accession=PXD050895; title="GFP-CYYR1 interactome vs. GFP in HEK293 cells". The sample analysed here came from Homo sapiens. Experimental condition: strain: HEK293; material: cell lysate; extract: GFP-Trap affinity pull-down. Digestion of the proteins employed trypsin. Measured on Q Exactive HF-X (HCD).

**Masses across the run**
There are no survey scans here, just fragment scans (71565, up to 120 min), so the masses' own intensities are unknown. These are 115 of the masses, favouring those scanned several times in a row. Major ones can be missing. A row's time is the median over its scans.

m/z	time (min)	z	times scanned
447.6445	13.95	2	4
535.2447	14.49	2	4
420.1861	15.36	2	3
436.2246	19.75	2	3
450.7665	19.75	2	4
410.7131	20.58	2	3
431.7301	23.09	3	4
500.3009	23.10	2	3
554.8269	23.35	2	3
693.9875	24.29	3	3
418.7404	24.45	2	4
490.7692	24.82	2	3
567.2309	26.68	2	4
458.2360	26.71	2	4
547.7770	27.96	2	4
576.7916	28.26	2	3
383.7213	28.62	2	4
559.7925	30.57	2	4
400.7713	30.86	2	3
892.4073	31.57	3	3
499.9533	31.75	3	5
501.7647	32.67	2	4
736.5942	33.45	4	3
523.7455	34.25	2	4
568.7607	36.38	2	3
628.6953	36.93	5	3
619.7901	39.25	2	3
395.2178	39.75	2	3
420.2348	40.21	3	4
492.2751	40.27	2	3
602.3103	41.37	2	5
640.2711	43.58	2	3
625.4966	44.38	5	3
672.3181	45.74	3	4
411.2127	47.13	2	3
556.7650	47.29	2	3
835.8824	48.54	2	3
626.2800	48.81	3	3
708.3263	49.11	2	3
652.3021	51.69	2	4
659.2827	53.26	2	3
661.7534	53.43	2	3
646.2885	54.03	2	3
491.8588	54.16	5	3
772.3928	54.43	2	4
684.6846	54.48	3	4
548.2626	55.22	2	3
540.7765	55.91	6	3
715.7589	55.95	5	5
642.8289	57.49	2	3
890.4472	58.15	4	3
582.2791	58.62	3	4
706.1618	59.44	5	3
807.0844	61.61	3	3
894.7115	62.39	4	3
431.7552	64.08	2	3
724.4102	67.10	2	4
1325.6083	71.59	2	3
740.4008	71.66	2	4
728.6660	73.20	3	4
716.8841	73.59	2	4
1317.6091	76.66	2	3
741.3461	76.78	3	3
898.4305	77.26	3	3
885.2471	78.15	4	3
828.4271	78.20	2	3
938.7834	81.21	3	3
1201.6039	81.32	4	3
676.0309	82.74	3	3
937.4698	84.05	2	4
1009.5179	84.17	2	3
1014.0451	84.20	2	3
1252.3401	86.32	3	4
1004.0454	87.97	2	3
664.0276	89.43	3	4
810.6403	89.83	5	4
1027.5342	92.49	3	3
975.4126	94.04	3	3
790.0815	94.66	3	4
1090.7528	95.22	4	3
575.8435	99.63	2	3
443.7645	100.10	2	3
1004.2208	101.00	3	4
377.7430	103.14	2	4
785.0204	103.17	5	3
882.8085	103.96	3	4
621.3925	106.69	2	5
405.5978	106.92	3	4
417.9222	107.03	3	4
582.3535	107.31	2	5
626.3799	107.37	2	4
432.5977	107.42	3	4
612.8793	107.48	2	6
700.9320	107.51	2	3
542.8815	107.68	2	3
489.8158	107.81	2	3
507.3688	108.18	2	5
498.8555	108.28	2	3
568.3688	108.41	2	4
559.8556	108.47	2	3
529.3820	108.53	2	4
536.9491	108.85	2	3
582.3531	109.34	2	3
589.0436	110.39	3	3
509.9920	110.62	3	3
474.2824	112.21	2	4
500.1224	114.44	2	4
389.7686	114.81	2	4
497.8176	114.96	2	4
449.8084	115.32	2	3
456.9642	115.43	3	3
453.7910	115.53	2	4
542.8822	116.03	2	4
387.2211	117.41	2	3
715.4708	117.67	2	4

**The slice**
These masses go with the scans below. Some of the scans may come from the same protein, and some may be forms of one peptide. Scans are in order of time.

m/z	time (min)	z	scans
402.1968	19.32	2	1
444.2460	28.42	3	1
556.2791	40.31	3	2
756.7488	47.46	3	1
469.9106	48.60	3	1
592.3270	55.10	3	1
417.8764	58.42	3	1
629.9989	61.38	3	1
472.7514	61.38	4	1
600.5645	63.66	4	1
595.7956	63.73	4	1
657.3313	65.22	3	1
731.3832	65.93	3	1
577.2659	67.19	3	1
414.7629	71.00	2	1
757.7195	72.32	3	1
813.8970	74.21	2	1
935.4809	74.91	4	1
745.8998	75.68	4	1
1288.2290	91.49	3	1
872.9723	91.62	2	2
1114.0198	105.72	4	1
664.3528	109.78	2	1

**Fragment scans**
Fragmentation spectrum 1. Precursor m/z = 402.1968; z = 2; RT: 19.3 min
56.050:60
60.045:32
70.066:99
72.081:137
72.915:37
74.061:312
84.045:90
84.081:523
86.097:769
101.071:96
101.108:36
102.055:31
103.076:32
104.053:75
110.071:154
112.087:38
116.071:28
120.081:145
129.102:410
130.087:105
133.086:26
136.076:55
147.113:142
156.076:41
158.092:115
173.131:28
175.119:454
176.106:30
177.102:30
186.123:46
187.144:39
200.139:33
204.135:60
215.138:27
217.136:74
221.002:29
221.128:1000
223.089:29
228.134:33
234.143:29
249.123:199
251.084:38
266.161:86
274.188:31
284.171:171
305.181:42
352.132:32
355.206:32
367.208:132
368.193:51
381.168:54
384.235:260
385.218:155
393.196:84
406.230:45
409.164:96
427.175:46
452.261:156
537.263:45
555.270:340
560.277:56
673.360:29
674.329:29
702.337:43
Fragment assignments: 147.113 -> y1 +K, 284.171 -> y2 +H, 355.206 -> y3 +A, 452.261 -> y4 +P, 555.270 -> y5 +C, 702.337 -> y6 +F, 249.123 -> b2 +TF, 352.132 -> b3 +C, 129.102 -> y1-H2O, 130.087 -> y1-NH3, 266.161 -> y2-H2O, 74.061 -> a1, 221.128 -> a2, 409.164 -> int CPAH, 70.066 -> P immonium, 84.081 -> K-NH3 immonium, 101.108 -> K immonium, 110.071 -> H immonium, 120.081 -> F immonium
Putative peptide: TFCPAHK (prob. 99%)
Protein: Fatty acid synthase (FASN, P49327)

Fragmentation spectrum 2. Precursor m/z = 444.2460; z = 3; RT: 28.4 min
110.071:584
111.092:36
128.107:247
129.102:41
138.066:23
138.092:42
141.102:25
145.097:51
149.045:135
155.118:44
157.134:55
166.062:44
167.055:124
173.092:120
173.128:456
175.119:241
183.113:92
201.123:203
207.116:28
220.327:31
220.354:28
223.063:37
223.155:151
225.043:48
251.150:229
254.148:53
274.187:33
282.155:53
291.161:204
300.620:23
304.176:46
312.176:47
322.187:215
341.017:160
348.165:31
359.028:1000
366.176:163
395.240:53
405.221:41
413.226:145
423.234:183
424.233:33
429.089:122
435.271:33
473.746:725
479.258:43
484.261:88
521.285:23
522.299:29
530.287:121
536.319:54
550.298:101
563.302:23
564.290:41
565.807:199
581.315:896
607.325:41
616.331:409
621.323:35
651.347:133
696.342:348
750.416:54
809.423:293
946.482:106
Fragment assignments: 175.119 -> y1 +R, 312.176 -> y2 +H, 413.226 -> y3 +T, 207.116 -> y3 2+, 484.261 -> y4 +A, 581.315 -> y5 +P, 291.161 -> y5 2+, 696.342 -> y6 +D, 809.423 -> y7 +I, 405.221 -> y7 2+, 946.482 -> y8 +H, 473.746 -> y8 2+, 530.287 -> y9 2+ +I, 565.807 -> y10 2+ +A, 616.331 -> y11 2+ +T, 201.123 -> b2 +VT, 522.299 -> b5 +AIH, 750.416 -> b7 +ID, 424.233 -> b8 2+ +P, 563.302 -> y5-H2O, 564.290 -> y5-NH3, 282.155 -> y5-H2O 2+, 521.285 -> y9-H2O 2+, 607.325 -> y11-H2O 2+, 183.113 -> b2-H2O, 254.148 -> b3-H2O, 173.128 -> a2, 145.097 -> int TA-CO, 173.092 -> int TA, 223.155 -> int IH-CO, 251.150 -> int IH, 322.187 -> int AIH, 366.176 -> int HID, 423.234 -> int TAIH, 435.271 -> int AIHI, 479.258 -> int IHID, 110.071 -> H immonium
Putative peptide: VTAIHIDPATHR (prob. 99%)
Protein: Fatty acid synthase (FASN, P49327)

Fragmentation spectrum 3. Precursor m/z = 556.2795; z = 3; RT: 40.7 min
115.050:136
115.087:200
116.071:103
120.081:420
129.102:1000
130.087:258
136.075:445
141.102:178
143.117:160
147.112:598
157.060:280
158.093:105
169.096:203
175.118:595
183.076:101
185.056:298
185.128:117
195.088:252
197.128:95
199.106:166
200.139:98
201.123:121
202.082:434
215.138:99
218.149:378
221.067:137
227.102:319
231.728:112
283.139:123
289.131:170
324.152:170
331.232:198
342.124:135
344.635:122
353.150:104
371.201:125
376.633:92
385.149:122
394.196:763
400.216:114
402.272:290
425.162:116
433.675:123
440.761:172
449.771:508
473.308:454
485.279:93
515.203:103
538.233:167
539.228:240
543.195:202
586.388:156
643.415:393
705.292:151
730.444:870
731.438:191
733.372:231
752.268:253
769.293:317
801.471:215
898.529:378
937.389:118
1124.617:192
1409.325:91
Fragment assignments: 147.112 -> y1 +K, 218.149 -> y2 +A, 331.232 -> y3 +L, 402.272 -> y4 +A, 473.308 -> y5 +A, 586.388 -> y6 +L, 643.415 -> y7 +G, 730.444 -> y8 +S, 801.471 -> y9 +A, 898.529 -> y10 +P, 449.771 -> y10 2+, 1124.617 -> y12 +PE, 733.372 -> y15 2+ +M(ox)GH, 202.082 -> b2 +SN, 543.195 -> b5 +M(ox)GH, 769.293 -> b7 +PE, 385.149 -> b7 2+, 433.675 -> b8 2+ +P, 937.389 -> b9 +A, 129.102 -> y1-H2O, 130.087 -> y1-NH3, 200.139 -> y2-H2O, 201.123 -> y2-NH3, 440.761 -> y10-H2O 2+, 185.056 -> b2-NH3, 705.292 -> b7-CH4SO, 752.268 -> b7-NH3, 376.633 -> b7-NH3 2+, 425.162 -> b8-NH3 2+, 515.203 -> a5, 141.102 -> int PA-CO, 169.096 -> int PA, 185.128 -> int LA, 195.088 -> int GH, 199.106 -> int PE-CO, 227.102 -> int PE, 324.152 -> int PEP, 342.124 -> int M(ox)GH
Putative peptide: SNM(ox)GHPEPASGLAALAK (prob. 99%)
Protein: Fatty acid synthase (FASN, P49327)

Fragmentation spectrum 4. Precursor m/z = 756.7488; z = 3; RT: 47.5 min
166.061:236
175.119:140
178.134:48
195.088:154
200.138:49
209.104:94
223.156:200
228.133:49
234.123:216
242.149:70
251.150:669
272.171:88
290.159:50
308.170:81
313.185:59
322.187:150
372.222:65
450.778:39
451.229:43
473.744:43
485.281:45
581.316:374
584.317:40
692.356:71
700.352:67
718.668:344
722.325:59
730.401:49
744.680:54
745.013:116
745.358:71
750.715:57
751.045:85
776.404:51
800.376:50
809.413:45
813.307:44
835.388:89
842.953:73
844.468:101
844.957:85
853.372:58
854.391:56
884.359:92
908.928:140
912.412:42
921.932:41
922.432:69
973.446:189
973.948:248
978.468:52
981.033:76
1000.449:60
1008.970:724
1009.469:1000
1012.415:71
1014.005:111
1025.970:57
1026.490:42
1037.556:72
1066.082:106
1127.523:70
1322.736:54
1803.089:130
Relative to scan 2, the neutral mass is about 937.51 Da heavier. Shared peaks include that scan's y1, y5, y7 and y8 2+.
Fragment assignments: 175.119 -> y1 +R, 581.316 -> y5, 809.413 -> y7 +ID, 473.744 -> y8 2+ +H, 842.953 -> y15 2+, 981.033 -> y17 2+ +YL, 1037.556 -> y18 2+ +L, 1066.082 -> y19 2+ +G, 195.088 -> b2 +HG, 308.170 -> b3 +L, 584.317 -> b5 +YL, 1322.736 -> b12, 730.401 -> b13 2+ +H, 844.468 -> b15 2+ +ID, 234.123 -> y4-NH3 2+, 290.159 -> b3-H2O
Putative peptide: HGLYLPTRVTAIHIDPATHR (prob. 90%)
Protein: Fatty acid synthase (FASN, P49327)

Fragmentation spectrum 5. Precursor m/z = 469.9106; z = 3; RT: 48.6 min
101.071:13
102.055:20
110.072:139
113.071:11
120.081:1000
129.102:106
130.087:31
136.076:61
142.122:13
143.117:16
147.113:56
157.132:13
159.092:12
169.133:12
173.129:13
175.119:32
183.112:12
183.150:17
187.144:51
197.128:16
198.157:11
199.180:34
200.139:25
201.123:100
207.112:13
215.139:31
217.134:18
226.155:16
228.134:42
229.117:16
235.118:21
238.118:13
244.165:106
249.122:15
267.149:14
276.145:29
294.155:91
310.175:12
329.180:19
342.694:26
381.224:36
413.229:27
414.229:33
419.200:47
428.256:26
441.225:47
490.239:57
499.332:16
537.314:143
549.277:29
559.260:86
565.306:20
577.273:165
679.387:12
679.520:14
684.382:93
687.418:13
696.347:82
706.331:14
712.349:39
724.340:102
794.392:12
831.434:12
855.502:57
Fragment assignments: 147.113 -> y1 +K, 244.165 -> y2 +P, 381.224 -> y3 +H, 537.314 -> y5 +GV, 684.382 -> y6 +F, 342.694 -> y6 2+, 419.200 -> b3 +RFD, 490.239 -> b4 +A, 577.273 -> b5 +S, 724.340 -> b6 +F, 129.102 -> y1-H2O, 130.087 -> y1-NH3, 226.155 -> y2-H2O, 559.260 -> b5-H2O, 706.331 -> b6-H2O, 549.277 -> a5, 696.347 -> a6, 235.118 -> int HP, 294.155 -> int GVH, 441.225 -> int FGVH, 110.072 -> H immonium, 120.081 -> F immonium
Putative peptide: RFDASFFGVHPK (prob. 99%)
Protein: Fatty acid synthase (FASN, P49327)

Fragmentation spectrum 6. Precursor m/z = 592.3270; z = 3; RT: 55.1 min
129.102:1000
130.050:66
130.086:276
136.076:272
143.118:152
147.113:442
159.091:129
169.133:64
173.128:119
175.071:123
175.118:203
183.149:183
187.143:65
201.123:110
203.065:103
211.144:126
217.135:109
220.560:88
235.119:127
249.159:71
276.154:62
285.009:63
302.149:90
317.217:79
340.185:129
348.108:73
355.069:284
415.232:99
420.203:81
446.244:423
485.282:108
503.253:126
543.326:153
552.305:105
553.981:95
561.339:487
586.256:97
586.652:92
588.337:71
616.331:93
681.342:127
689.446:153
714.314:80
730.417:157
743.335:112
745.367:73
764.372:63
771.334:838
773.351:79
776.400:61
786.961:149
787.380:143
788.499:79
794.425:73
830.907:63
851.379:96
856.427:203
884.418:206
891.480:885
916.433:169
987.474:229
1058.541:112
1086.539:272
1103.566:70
Fragment assignments: 147.113 -> y1 +K, 317.217 -> y3 +GL, 561.339 -> y5 +PF, 788.499 -> y7 +VK, 552.305 -> y10 2+ +DEA, 730.417 -> y13 2+ +LRS, 786.961 -> y14 2+ +I, 553.981 -> y15 3+ +S, 203.065 -> b2 +DS, 787.380 -> b7, 916.433 -> b8 +E, 987.474 -> b9 +A, 1086.539 -> b10 +V, 129.102 -> y1-H2O, 130.086 -> y1-NH3, 175.071 -> a2, 1058.541 -> a10, 586.652 -> precursor-NH3 3+, 302.149 -> int PFG, 415.232 -> int PFGL
Putative peptide: DSILRSDEAVKPFGLK (prob. 99%)
Protein: Fatty acid synthase (FASN, P49327)

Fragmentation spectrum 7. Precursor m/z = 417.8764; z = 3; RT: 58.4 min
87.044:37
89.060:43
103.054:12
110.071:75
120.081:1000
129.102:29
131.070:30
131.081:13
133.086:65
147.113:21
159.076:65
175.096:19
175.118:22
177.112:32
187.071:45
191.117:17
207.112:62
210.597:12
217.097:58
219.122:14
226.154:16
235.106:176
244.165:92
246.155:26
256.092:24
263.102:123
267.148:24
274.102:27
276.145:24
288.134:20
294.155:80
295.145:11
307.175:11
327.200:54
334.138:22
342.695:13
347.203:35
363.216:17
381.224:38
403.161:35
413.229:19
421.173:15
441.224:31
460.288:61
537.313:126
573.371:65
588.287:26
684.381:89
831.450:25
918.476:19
Compared with scan 5, this peptide measures about 156.10 Da lighter. The peaks in common include that scan's y1, y2, y3, y5, y6 and y6 2+. Moved by the same mass: scan 5's b3 to 263.102 (b2 here), b4 to 334.138 (b3 here), b5 to 421.173 (b4 here).
Fragment assignments: 147.113 -> y1 +K, 244.165 -> y2 +P, 381.224 -> y3 +H, 191.117 -> y3 2+, 537.313 -> y5 +GV, 684.381 -> y6 +F, 342.695 -> y6 2+, 831.450 -> y7 +F, 918.476 -> y8 +S, 263.102 -> b2 +FD, 334.138 -> b3 +A, 421.173 -> b4 +S, 129.102 -> y1-H2O, 226.154 -> y2-H2O, 363.216 -> y3-H2O, 403.161 -> b4-H2O, 235.106 -> a2, 131.081 -> int AS-CO, 159.076 -> int AS, 187.071 -> int DA, 256.092 -> int DAS-H2O, 267.148 -> int FF-CO, 274.102 -> int DAS, 294.155 -> int GVH, 295.145 -> int FF, 441.224 -> int FGVH, 110.071 -> H immonium, 120.081 -> F immonium
Putative peptide: FDASFFGVHPK (prob. 99%)
Protein: Fatty acid synthase (FASN, P49327)

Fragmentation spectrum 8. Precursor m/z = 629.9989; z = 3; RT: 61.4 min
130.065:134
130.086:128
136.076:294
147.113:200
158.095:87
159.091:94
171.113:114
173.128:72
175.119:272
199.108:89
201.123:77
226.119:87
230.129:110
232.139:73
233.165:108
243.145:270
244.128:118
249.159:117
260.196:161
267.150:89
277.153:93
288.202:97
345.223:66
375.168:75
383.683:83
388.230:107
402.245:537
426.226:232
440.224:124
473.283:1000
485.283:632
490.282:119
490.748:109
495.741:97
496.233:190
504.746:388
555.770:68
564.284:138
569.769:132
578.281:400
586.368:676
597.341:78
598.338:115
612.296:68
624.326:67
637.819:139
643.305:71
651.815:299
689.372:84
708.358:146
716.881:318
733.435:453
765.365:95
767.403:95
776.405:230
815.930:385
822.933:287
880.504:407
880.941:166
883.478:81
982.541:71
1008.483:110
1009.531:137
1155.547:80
Fragment assignments: 175.119 -> y1 +R, 232.139 -> y2 +G, 345.223 -> y3 +I, 402.245 -> y4 +G, 473.283 -> y5 +A, 586.368 -> y6 +L, 733.435 -> y7 +F, 880.504 -> y8 +F, 822.933 -> y14 2+, 244.128 -> b2 +KD, 383.683 -> b6 2+, 440.224 -> b7 2+ +L, 1008.483 -> b8 +E, 504.746 -> b8 2+, 1155.547 -> b9 +F, 578.281 -> b9 2+, 651.815 -> b10 2+ +F, 708.358 -> b11 2+ +L, 158.095 -> y1-NH3, 226.119 -> b2-H2O, 375.168 -> b6-NH3 2+, 495.741 -> b8-H2O 2+, 496.233 -> b8-NH3 2+, 569.769 -> b9-NH3 2+, 643.305 -> b10-NH3 2+, 624.326 -> precursor-NH3 3+, 171.113 -> int GI
Putative peptide: KDHRDNLEFFLAGIGR (prob. 99%)
Protein: Fatty acid synthase (FASN, P49327)

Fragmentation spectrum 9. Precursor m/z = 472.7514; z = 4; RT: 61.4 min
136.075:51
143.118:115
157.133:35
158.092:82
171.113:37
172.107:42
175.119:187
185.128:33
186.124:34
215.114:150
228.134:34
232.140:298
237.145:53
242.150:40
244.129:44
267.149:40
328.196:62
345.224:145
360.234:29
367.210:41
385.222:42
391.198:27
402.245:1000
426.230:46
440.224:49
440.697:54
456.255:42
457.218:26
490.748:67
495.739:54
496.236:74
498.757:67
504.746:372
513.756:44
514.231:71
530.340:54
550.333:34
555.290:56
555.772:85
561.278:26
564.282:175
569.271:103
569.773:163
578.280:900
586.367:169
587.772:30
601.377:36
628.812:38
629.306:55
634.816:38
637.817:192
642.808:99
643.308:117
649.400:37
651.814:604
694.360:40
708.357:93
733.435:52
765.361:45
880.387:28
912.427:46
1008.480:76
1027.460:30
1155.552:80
The same neutral mass as scan 8, in a different charge state and at about the same time. Shared peaks include scan 8's b10 2+, b11 2+, y1, y2, y3, y4, y6 and y7.
Fragment assignments: 175.119 -> y1 +R, 232.140 -> y2 +G, 345.224 -> y3 +I, 402.245 -> y4 +G, 237.145 -> y5 2+ +A, 586.367 -> y6 +L, 733.435 -> y7 +F, 244.129 -> b2 +KD, 440.224 -> b7 2+, 1008.480 -> b8 +E, 504.746 -> b8 2+, 1155.552 -> b9 +F, 578.280 -> b9 2+, 651.814 -> b10 2+ +F, 708.357 -> b11 2+ +L, 158.092 -> y1-NH3, 215.114 -> y2-NH3, 328.196 -> y3-NH3, 385.222 -> y4-NH3, 456.255 -> y5-NH3, 495.739 -> b8-H2O 2+, 496.236 -> b8-NH3 2+, 569.271 -> b9-H2O 2+, 569.773 -> b9-NH3 2+, 642.808 -> b10-H2O 2+, 143.118 -> int GI-CO, 157.133 -> int LA-CO, 171.113 -> int GI, 185.128 -> int LA, 228.134 -> int NL, 242.150 -> int LAG, 643.308 -> b10-H2O 2+ M+1
Putative peptide: KDHRDNLEFFLAGIGR (prob. 99%)
Protein: Fatty acid synthase (FASN, P49327)

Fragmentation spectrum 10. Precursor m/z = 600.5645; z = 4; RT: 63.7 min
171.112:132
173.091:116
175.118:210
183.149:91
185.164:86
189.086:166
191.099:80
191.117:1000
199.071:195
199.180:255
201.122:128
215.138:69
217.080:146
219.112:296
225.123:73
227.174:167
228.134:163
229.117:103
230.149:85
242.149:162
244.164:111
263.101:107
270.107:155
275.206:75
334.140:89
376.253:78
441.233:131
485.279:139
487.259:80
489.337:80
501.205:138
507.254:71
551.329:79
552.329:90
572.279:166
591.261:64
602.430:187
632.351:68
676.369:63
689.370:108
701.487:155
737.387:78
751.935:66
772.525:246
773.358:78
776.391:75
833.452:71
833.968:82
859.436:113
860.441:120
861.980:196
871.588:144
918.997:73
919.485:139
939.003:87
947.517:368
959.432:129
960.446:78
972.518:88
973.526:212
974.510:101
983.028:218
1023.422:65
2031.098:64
Fragment assignments: 275.206 -> y2 +KK, 376.253 -> y3 +T, 489.337 -> y4 +L, 701.487 -> y6 +VL, 772.525 -> y7 +A, 871.588 -> y8 +V, 751.935 -> y14 2+, 861.980 -> y16 2+ +GY, 918.997 -> y17 2+ +N, 947.517 -> y18 2+ +G, 983.028 -> y19 2+ +A, 689.370 -> y20 3+ +T, 219.112 -> b2 +AF, 334.140 -> b3 +D, 939.003 -> y18-NH3 2+, 974.510 -> y19-NH3 2+, 191.117 -> a2, 171.112 -> int VA, 173.091 -> int TA, 189.086 -> int DT-CO, 199.071 -> int DT-H2O, 199.180 -> int LL-CO, 215.138 -> int LT, 217.080 -> int DT, 227.174 -> int LL, 230.149 -> int TK, 263.101 -> int FD
Putative peptide: AFDTAGNGYCRSEGVVAVLLTKK (prob. 99%)
Protein: Fatty acid synthase (FASN, P49327)

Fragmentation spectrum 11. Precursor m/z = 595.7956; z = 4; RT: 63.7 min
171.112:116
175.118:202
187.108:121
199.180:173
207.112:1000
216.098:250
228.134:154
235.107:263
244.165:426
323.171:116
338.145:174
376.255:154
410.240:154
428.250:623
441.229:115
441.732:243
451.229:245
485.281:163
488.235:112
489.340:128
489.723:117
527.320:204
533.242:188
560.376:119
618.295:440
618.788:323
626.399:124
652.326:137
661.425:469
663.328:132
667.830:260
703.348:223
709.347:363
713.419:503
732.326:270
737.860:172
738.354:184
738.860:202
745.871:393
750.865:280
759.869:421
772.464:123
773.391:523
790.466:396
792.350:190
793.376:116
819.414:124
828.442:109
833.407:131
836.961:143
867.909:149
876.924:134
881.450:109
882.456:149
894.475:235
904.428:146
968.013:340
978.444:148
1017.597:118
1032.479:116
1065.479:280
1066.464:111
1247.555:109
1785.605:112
Fragment assignments: 175.118 -> y1 +R, 663.328 -> y5, 978.444 -> y7 +WE, 489.723 -> y7 2+, 1065.479 -> y8 +S, 533.242 -> y8 2+, 618.295 -> y10 2+ +GL, 667.830 -> y11 2+ +V, 703.348 -> y12 2+ +A, 738.860 -> y13 2+ +A, 338.145 -> b3 +EAH, 451.229 -> b4 +L, 323.171 -> b6 2+ +PP, 773.391 -> b8 +GA, 904.428 -> b9 +M, 488.235 -> b10 2+ +A, 228.134 -> int AVG
Putative peptide: EAHLPPGAMAAVGLSWEECKQR (prob. 99%)
Protein: Fatty acid synthase (FASN, P49327)

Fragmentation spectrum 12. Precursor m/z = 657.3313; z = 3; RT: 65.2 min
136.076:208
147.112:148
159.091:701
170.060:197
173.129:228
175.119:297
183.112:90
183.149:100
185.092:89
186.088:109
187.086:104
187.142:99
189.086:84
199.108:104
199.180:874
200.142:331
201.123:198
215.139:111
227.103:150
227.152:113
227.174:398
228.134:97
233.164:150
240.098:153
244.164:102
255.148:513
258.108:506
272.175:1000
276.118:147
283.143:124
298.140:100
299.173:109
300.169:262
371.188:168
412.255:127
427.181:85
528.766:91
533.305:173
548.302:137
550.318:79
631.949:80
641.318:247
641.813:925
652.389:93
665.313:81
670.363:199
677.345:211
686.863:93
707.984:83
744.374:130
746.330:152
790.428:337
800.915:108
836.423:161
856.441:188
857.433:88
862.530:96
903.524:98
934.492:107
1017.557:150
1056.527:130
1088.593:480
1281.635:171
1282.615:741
Fragment assignments: 175.119 -> y1 +R, 533.305 -> y5, 670.363 -> y6 +H, 856.441 -> y7 +W, 1056.527 -> y9 +AQ(deam), 528.766 -> y9 2+, 1282.615 -> y11 +PE, 641.813 -> y11 2+, 300.169 -> b2 +WL, 272.175 -> a2, 258.108 -> int STS-H2O, 276.118 -> int STS, 298.140 -> int PEA, 427.181 -> int PEAQ(deam), 159.091 -> W immonium
Putative peptide: WLSTSIPEAQ(deam)WHSSLAR (prob. 85%)
Protein: Fatty acid synthase (FASN, P49327)

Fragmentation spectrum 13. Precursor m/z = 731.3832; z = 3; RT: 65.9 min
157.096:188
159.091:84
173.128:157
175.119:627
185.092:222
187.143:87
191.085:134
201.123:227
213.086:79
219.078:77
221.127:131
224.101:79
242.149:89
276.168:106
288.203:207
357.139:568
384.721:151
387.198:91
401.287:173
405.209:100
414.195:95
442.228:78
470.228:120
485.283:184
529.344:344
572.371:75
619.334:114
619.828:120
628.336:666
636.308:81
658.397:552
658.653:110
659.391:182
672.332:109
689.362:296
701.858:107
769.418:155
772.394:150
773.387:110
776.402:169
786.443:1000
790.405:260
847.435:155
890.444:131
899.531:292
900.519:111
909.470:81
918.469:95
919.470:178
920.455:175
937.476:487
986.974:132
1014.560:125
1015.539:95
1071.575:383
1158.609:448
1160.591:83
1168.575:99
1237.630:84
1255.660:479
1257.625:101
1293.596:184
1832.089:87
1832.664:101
Fragment assignments: 175.119 -> y1 +R, 288.203 -> y2 +I, 401.287 -> y3 +L, 529.344 -> y4 +Q, 786.443 -> y6 +QE, 899.531 -> y7 +I, 1014.560 -> y8 +D, 1071.575 -> y9 +G, 1158.609 -> y10 +S, 1255.660 -> y11 +P, 628.336 -> y11 2+, 701.858 -> y12 2+ +F, 276.168 -> b2 +FK, 405.209 -> b3 +E, 689.362 -> b6 +QGV, 790.405 -> b7 +T, 937.476 -> b8 +F, 1293.596 -> b12, 769.418 -> y6-NH3, 384.721 -> y6-H2O 2+, 619.334 -> y11-H2O 2+, 619.828 -> y11-NH3 2+, 387.198 -> b3-H2O, 672.332 -> b6-NH3, 772.394 -> b7-H2O, 773.387 -> b7-NH3, 919.470 -> b8-H2O, 920.455 -> b8-NH3, 157.096 -> int GV, 173.128 -> int VT-CO, 185.092 -> int PS, 201.123 -> int VT, 242.149 -> int IQ, 357.139 -> int PSGD, 414.195 -> int EQGV
Putative peptide: FKEQGVTFPSGDIQEQLIR (prob. 99%)
Protein: Fatty acid synthase (FASN, P49327)

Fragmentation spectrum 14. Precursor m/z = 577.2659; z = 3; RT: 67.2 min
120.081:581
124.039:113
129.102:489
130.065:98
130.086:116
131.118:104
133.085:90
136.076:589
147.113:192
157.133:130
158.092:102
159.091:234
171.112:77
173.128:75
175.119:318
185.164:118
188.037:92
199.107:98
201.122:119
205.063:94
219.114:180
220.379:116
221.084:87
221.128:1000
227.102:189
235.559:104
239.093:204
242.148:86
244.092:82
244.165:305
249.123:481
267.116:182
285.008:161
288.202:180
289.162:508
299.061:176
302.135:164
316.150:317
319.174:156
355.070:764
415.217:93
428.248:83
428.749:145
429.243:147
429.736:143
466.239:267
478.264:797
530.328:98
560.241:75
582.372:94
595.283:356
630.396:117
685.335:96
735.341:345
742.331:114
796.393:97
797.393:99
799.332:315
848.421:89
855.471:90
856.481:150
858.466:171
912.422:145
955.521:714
Fragment assignments: 175.119 -> y1 +R, 319.174 -> y3 +SG, 466.239 -> y4 +F, 595.283 -> y5 +E, 742.331 -> y6 +M(ox), 799.332 -> y7 +G, 912.422 -> y8 +L, 158.092 -> y1-NH3, 735.341 -> y7-CH4SO, 848.421 -> y8-CH4SO, 120.081 -> F immonium, 159.091 -> W immonium
Putative peptide: WTSQDSLLGM(ox)EFSGR (prob. 99%)
Protein: Fatty acid synthase (FASN, P49327)

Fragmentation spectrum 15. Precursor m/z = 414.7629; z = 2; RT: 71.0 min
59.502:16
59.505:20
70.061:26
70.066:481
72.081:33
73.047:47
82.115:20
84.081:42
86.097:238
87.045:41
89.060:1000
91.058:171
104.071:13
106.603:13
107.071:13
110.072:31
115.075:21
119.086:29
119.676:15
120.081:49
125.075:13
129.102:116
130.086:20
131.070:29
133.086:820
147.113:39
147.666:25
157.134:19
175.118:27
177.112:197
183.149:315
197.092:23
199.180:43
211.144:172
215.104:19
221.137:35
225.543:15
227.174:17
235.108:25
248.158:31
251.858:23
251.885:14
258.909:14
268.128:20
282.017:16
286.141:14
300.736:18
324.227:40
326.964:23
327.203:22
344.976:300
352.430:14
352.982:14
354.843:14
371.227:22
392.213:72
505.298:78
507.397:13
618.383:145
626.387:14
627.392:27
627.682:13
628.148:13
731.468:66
Fragment assignments: 147.113 -> y1 +K, 248.158 -> y2 +T, 392.213 -> y4 +GS, 505.298 -> y5 +I, 618.383 -> y6 +L, 731.468 -> y7 +L, 211.144 -> b2 +PL, 324.227 -> b3 +L, 129.102 -> y1-H2O, 130.086 -> y1-NH3, 183.149 -> a2, 371.227 -> int LIGS, 70.066 -> P immonium, 84.081 -> K-NH3 immonium, 86.097 -> L/I immonium
Putative peptide: PLLIGSTK (prob. 99%)
Protein: Fatty acid synthase (FASN, P49327)

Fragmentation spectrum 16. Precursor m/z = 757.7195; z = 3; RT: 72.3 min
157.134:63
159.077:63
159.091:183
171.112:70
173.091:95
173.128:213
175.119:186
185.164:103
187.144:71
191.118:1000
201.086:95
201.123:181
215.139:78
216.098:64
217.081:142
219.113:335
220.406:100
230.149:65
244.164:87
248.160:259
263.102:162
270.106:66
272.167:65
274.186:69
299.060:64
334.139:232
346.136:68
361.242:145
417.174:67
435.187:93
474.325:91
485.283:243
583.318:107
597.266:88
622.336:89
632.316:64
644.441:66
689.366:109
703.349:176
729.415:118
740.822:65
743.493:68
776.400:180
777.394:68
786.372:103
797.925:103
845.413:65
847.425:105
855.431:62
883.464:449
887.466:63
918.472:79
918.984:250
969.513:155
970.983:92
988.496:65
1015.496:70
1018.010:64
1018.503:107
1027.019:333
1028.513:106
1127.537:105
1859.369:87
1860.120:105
Compared with scan 10, this peptide measures about 128.09 Da lighter. The peaks in common include scan 10's b2 and b3. Shifted by that mass, divided by the ion's charge: that scan's y3 to 248.160 (y2 here), y4 to 361.242 (y3 here), y8 to 743.493 (y7 here), y16 2+ to 797.925 (y15 2+ here), y18 2+ to 883.464 (y17 2+ here).
Fragment assignments: 248.160 -> y2 +TK, 361.242 -> y3 +L, 474.325 -> y4 +L, 743.493 -> y7 +VAV, 797.925 -> y15 2+, 883.464 -> y17 2+ +GN, 918.984 -> y18 2+ +A, 969.513 -> y19 2+ +T, 1027.019 -> y20 2+ +D, 219.113 -> b2 +AF, 334.139 -> b3 +D, 435.187 -> b4 +T, 230.149 -> y2-H2O, 1018.010 -> y20-H2O 2+, 1018.503 -> y20-NH3 2+, 417.174 -> b4-H2O, 191.118 -> a2, 171.112 -> int VA, 173.091 -> int TA, 187.144 -> int LT-CO, 215.139 -> int LT, 217.081 -> int DT, 263.102 -> int FD
Putative peptide: AFDTAGNGYCRSEGVVAVLLTK (prob. 90%)
Protein: Fatty acid synthase (FASN, P49327)

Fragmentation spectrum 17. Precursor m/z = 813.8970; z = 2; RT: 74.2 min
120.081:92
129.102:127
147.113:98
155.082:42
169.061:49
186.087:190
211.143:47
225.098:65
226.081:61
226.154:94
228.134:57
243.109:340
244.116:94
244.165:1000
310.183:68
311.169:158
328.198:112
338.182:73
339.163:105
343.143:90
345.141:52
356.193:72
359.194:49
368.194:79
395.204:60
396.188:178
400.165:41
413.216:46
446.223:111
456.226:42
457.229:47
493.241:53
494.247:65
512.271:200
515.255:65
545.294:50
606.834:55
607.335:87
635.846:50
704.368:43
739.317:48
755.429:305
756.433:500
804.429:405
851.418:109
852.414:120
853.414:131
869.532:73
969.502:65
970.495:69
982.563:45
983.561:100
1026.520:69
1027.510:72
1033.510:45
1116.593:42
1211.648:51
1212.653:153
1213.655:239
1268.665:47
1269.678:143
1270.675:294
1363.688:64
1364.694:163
Fragment assignments: 1033.510 -> y9, 338.182 -> a3, 120.081 -> F immonium
Putative peptide: FAFVEFADQNSVPR (prob. 60%)
Protein: Splicing regulatory glutamine/lysine-rich protein 1 (SREK1, Q8WXA9), if the peptide is right

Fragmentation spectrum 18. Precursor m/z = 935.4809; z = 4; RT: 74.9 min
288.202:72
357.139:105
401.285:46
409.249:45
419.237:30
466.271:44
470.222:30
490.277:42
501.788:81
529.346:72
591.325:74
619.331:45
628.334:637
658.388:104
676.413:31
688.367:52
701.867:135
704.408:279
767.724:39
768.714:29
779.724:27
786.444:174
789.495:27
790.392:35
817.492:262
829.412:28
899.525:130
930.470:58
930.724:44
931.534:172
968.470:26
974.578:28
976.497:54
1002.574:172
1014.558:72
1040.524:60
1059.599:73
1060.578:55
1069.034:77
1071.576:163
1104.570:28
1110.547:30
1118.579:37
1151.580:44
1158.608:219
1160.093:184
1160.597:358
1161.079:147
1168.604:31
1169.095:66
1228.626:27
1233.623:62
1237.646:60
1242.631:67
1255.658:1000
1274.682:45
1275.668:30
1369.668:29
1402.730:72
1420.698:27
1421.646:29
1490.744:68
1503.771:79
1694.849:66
Against scan 13, the neutral mass is about 1546.77 Da heavier. Shared peaks include scan 13's y6, y7, y8, y9, y10, y11, y11 2+ and y12 2+.
Fragment assignments: 288.202 -> y2 +IR, 401.285 -> y3 +L, 529.346 -> y4 +Q, 658.388 -> y5 +E, 786.444 -> y6 +Q, 899.525 -> y7 +I, 1014.558 -> y8 +D, 1071.576 -> y9 +G, 1158.608 -> y10 +S, 1255.658 -> y11 +P, 628.334 -> y11 2+, 1402.730 -> y12 +F, 701.867 -> y12 2+, 1503.771 -> y13 +T, 419.237 -> b3 +RVY, 490.277 -> b4 +A, 591.325 -> b5 +T, 704.408 -> b6 +I, 817.492 -> b7 +L, 409.249 -> b7 2+, 931.534 -> b8 +N, 466.271 -> b8 2+, 1002.574 -> b9 +A, 501.788 -> b9 2+, 1059.599 -> b10 +G, 1274.682 -> b12 +TN, 688.367 -> b13 2+ +T, 1490.744 -> b14 +D, 1694.849 -> b16 +GF, 976.497 -> b18 2+ +KE, 1040.524 -> b19 2+ +Q, 1069.034 -> b20 2+ +G, 1118.579 -> b21 2+ +V, 1169.095 -> b22 2+ +T, 779.724 -> b22 3+, 1242.631 -> b23 2+ +F, 1420.698 -> b27 2+, 1237.646 -> y11-H2O, 619.331 -> y11-H2O 2+, 1160.093 -> b22-H2O 2+, 1233.623 -> b23-H2O 2+, 676.413 -> a6, 789.495 -> a7, 974.578 -> a9, 357.139 -> int PSGD, 470.222 -> int PSGDI, 1160.597 -> b22-H2O 2+ M+1
Putative peptide: RVYATILNAGTNTDGFKEQGVTFPSGDIQEQLIR (prob. 99%)
Protein: Fatty acid synthase (FASN, P49327)

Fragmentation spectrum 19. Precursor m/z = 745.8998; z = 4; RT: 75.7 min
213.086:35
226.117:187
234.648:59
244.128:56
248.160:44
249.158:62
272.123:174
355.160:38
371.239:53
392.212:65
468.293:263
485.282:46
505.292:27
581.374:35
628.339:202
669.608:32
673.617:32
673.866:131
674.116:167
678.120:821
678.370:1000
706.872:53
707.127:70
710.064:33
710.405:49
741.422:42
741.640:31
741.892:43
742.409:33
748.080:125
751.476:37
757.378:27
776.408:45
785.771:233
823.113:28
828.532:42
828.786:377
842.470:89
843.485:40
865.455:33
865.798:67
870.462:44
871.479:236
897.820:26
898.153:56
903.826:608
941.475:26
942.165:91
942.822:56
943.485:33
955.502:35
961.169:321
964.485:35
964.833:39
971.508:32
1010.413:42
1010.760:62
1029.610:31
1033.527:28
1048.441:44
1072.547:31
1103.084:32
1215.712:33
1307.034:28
Relative to scan 15, this peptide measures about 2152.06 Da heavier. Recurring here: scan 15's y2, y4 and y5.
Fragment assignments: 248.160 -> y2 +TK, 392.212 -> y4 +GS, 505.292 -> y5 +I, 710.064 -> y20 3+, 748.080 -> y21 3+ +N, 785.771 -> y22 3+ +L, 828.786 -> y23 3+ +E, 871.479 -> y24 3+ +Q, 903.826 -> y25 3+ +P, 678.120 -> y25 4+, 942.165 -> y26 3+ +D, 706.872 -> y26 4+, 961.169 -> y27 3+ +G, 272.123 -> b3 +VGD, 244.128 -> a3, 741.640 -> precursor-NH3 4+, 355.160 -> int PQE, 371.239 -> int ITR, 678.370 -> y25 4+ M+1, 707.127 -> y26 4+ M+1, 710.405 -> y20 3+ M+1, 741.892 -> precursor-NH3 4+ M+1
Putative peptide: VGDPQELNGITRALCATRQEPLLIGSTK (prob. 90%)
Protein: Fatty acid synthase (FASN, P49327)

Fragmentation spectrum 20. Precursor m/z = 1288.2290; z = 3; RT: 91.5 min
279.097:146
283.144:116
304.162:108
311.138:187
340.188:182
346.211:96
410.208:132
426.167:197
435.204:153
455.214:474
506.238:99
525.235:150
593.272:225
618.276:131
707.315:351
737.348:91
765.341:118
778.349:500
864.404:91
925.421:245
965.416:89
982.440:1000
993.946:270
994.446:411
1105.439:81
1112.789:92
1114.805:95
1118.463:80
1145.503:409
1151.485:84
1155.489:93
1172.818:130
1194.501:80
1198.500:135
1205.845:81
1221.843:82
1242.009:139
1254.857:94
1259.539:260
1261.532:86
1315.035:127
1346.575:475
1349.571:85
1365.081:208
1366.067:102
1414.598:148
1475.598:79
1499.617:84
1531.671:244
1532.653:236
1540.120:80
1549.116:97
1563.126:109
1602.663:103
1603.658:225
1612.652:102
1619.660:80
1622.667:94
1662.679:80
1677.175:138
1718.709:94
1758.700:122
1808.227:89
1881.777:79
Fragment assignments: 304.162 -> y2 +ER, 435.204 -> y3 +M, 506.238 -> y4 +A, 593.272 -> y5 +S, 707.315 -> y6 +N, 778.349 -> y7 +A, 925.421 -> y8 +F, 982.440 -> y9 +G, 1145.503 -> y10 +Y, 1259.539 -> y11 +N, 1346.575 -> y12 +S, 1531.671 -> y14 +GQ, 993.946 -> y19 2+, 279.097 -> int DY, 283.144 -> int YF-CO, 311.138 -> int YF, 340.188 -> int PEL, 346.211 -> int FVV, 410.208 -> int YFV, 426.167 -> int DYF, 455.214 -> int PELD, 525.235 -> int DYFV, 618.276 -> int PELDY, 765.341 -> int PELDYF, 994.446 -> y19 2+ M+1
Putative peptide: EACPELDYFVVFSSVSCGRGNAGQSNYGFANSAMER (prob. 90%)
Protein: Fatty acid synthase (FASN, P49327)

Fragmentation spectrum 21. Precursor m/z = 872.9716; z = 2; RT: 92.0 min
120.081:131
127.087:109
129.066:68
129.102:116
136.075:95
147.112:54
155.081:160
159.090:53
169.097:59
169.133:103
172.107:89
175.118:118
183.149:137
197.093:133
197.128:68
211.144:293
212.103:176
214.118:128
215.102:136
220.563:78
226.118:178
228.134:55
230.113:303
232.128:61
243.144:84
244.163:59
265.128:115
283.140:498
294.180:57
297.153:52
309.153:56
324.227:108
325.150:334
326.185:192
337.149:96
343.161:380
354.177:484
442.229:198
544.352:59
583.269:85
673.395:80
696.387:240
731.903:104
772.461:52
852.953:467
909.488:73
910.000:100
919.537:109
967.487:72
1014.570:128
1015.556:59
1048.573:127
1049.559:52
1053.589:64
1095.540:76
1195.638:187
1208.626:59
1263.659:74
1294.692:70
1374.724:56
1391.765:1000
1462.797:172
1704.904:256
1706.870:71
Fragment assignments: 147.112 -> y1 +K, 544.352 -> y4 +QLR, 673.395 -> y5 +E, 772.461 -> y6 +V, 919.537 -> y7 +F, 1048.573 -> y8 +E, 1195.638 -> y9 +F, 1294.692 -> y10 +V, 1391.765 -> y11 +P, 696.387 -> y11 2+, 1462.797 -> y12 +A, 731.903 -> y12 2+, 155.081 -> b2 +GP, 283.140 -> b3 +Q, 354.177 -> b4 +A, 129.102 -> y1-H2O, 1374.724 -> y11-NH3, 265.128 -> b3-H2O, 337.149 -> b4-NH3, 127.087 -> a2, 169.097 -> int AP, 169.133 -> int PV-CO, 197.128 -> int PV, 226.118 -> int PQ, 297.153 -> int PQA, 120.081 -> F immonium
Putative peptide: GPQAPVFEFVEQLRK (prob. 99%)
Protein: Fatty acid synthase (FASN, P49327)

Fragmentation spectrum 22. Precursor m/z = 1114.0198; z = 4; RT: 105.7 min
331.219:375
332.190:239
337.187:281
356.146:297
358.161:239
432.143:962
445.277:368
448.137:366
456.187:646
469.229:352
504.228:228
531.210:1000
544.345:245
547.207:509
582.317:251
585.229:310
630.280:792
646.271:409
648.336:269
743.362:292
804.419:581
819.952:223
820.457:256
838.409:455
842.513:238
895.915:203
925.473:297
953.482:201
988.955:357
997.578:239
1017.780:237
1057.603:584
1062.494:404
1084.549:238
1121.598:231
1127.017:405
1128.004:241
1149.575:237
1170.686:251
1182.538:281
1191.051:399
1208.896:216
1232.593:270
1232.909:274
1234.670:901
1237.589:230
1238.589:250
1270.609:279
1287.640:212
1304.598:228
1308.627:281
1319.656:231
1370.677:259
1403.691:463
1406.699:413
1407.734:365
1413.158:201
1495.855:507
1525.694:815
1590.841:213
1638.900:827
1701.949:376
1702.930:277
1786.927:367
Fragment assignments: 331.219 -> y2 +RR, 504.228 -> y8 2+, 838.409 -> y15 2+, 895.915 -> y16 2+ +D, 988.955 -> y17 2+ +W, 1062.494 -> y18 2+ +F, 1127.017 -> y19 2+ +E, 1191.051 -> y20 2+ +Q, 1304.598 -> y22 2+ +NL, 1525.694 -> y26 2+, 1237.589 -> y33 3+, 432.143 -> b3 +(ac)-MEE, 531.210 -> b4 +V, 630.280 -> b5 +V, 743.362 -> b6 +I, 1403.691 -> b13, 1182.538 -> y20-NH3 2+, 1238.589 -> y21-H2O 2+, 358.161 -> int EEV
Putative peptide: (ac)-MEEVVIAGM(ox)SGKLPESENLQEFWDNLIGGVDMVTDDDRR (prob. 85%)
Protein: Fatty acid synthase (FASN, P49327)

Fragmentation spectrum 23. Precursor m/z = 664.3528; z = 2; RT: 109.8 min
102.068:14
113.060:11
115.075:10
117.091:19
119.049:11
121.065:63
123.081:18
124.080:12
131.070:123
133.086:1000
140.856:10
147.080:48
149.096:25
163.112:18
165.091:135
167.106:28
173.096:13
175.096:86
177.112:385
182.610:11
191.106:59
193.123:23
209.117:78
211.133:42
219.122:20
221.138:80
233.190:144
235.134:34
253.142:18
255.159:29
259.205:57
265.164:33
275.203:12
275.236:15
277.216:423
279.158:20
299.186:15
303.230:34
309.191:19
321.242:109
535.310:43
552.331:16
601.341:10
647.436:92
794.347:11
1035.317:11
Fragment assignments: nothing assigned
Putative peptide: not identified

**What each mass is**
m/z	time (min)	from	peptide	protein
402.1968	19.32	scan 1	TFCPAHK	FASN
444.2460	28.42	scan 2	VTAIHIDPATHR	FASN
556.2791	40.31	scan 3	SNM(ox)GHPEPASGLAALAK	FASN
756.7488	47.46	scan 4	HGLYLPTRVTAIHIDPATHR	FASN
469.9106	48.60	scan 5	RFDASFFGVHPK	FASN
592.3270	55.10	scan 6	DSILRSDEAVKPFGLK	FASN
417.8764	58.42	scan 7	FDASFFGVHPK	FASN
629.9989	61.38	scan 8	KDHRDNLEFFLAGIGR	FASN
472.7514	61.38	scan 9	KDHRDNLEFFLAGIGR	FASN
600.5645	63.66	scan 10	AFDTAGNGYCRSEGVVAVLLTKK	FASN
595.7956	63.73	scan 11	EAHLPPGAMAAVGLSWEECKQR	FASN
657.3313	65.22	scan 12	WLSTSIPEAQ(deam)WHSSLAR	FASN
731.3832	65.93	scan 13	FKEQGVTFPSGDIQEQLIR	FASN
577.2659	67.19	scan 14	WTSQDSLLGM(ox)EFSGR	FASN
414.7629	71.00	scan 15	PLLIGSTK	FASN
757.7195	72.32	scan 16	AFDTAGNGYCRSEGVVAVLLTK	FASN
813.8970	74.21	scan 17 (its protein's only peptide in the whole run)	FAFVEFADQNSVPR (uncertain)	SREK1, if the peptide is right (rests on one peptide)
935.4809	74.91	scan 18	RVYATILNAGTNTDGFKEQGVTFPSGDIQEQLIR	FASN
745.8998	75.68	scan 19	VGDPQELNGITRALCATRQEPLLIGSTK	FASN
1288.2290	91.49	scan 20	EACPELDYFVVFSSVSCGRGNAGQSNYGFANSAMER	FASN
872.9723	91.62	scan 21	GPQAPVFEFVEQLRK	FASN
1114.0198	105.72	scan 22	(ac)-MEEVVIAGM(ox)SGKLPESENLQEFWDNLIGGVDMVTDDDRR	FASN
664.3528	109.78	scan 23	unknown	-

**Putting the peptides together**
- Scans 1, 2, 3, 4, 5, 6, 7, 8, 9, 10, 11, 12, 13, 14, 15, 16, 18, 19, 20, 21 and 22: 20 peptides of Fatty acid synthase (FASN, P49327). These scans cover residues 1-39, 59-70, 214-236, 241-274, 299-343, 518-533, 612-633, 653-667, 712-728, 787-802, 1044-1063, 1592-1606, 1879-1885 and 2008-2043 of its 2511 residues.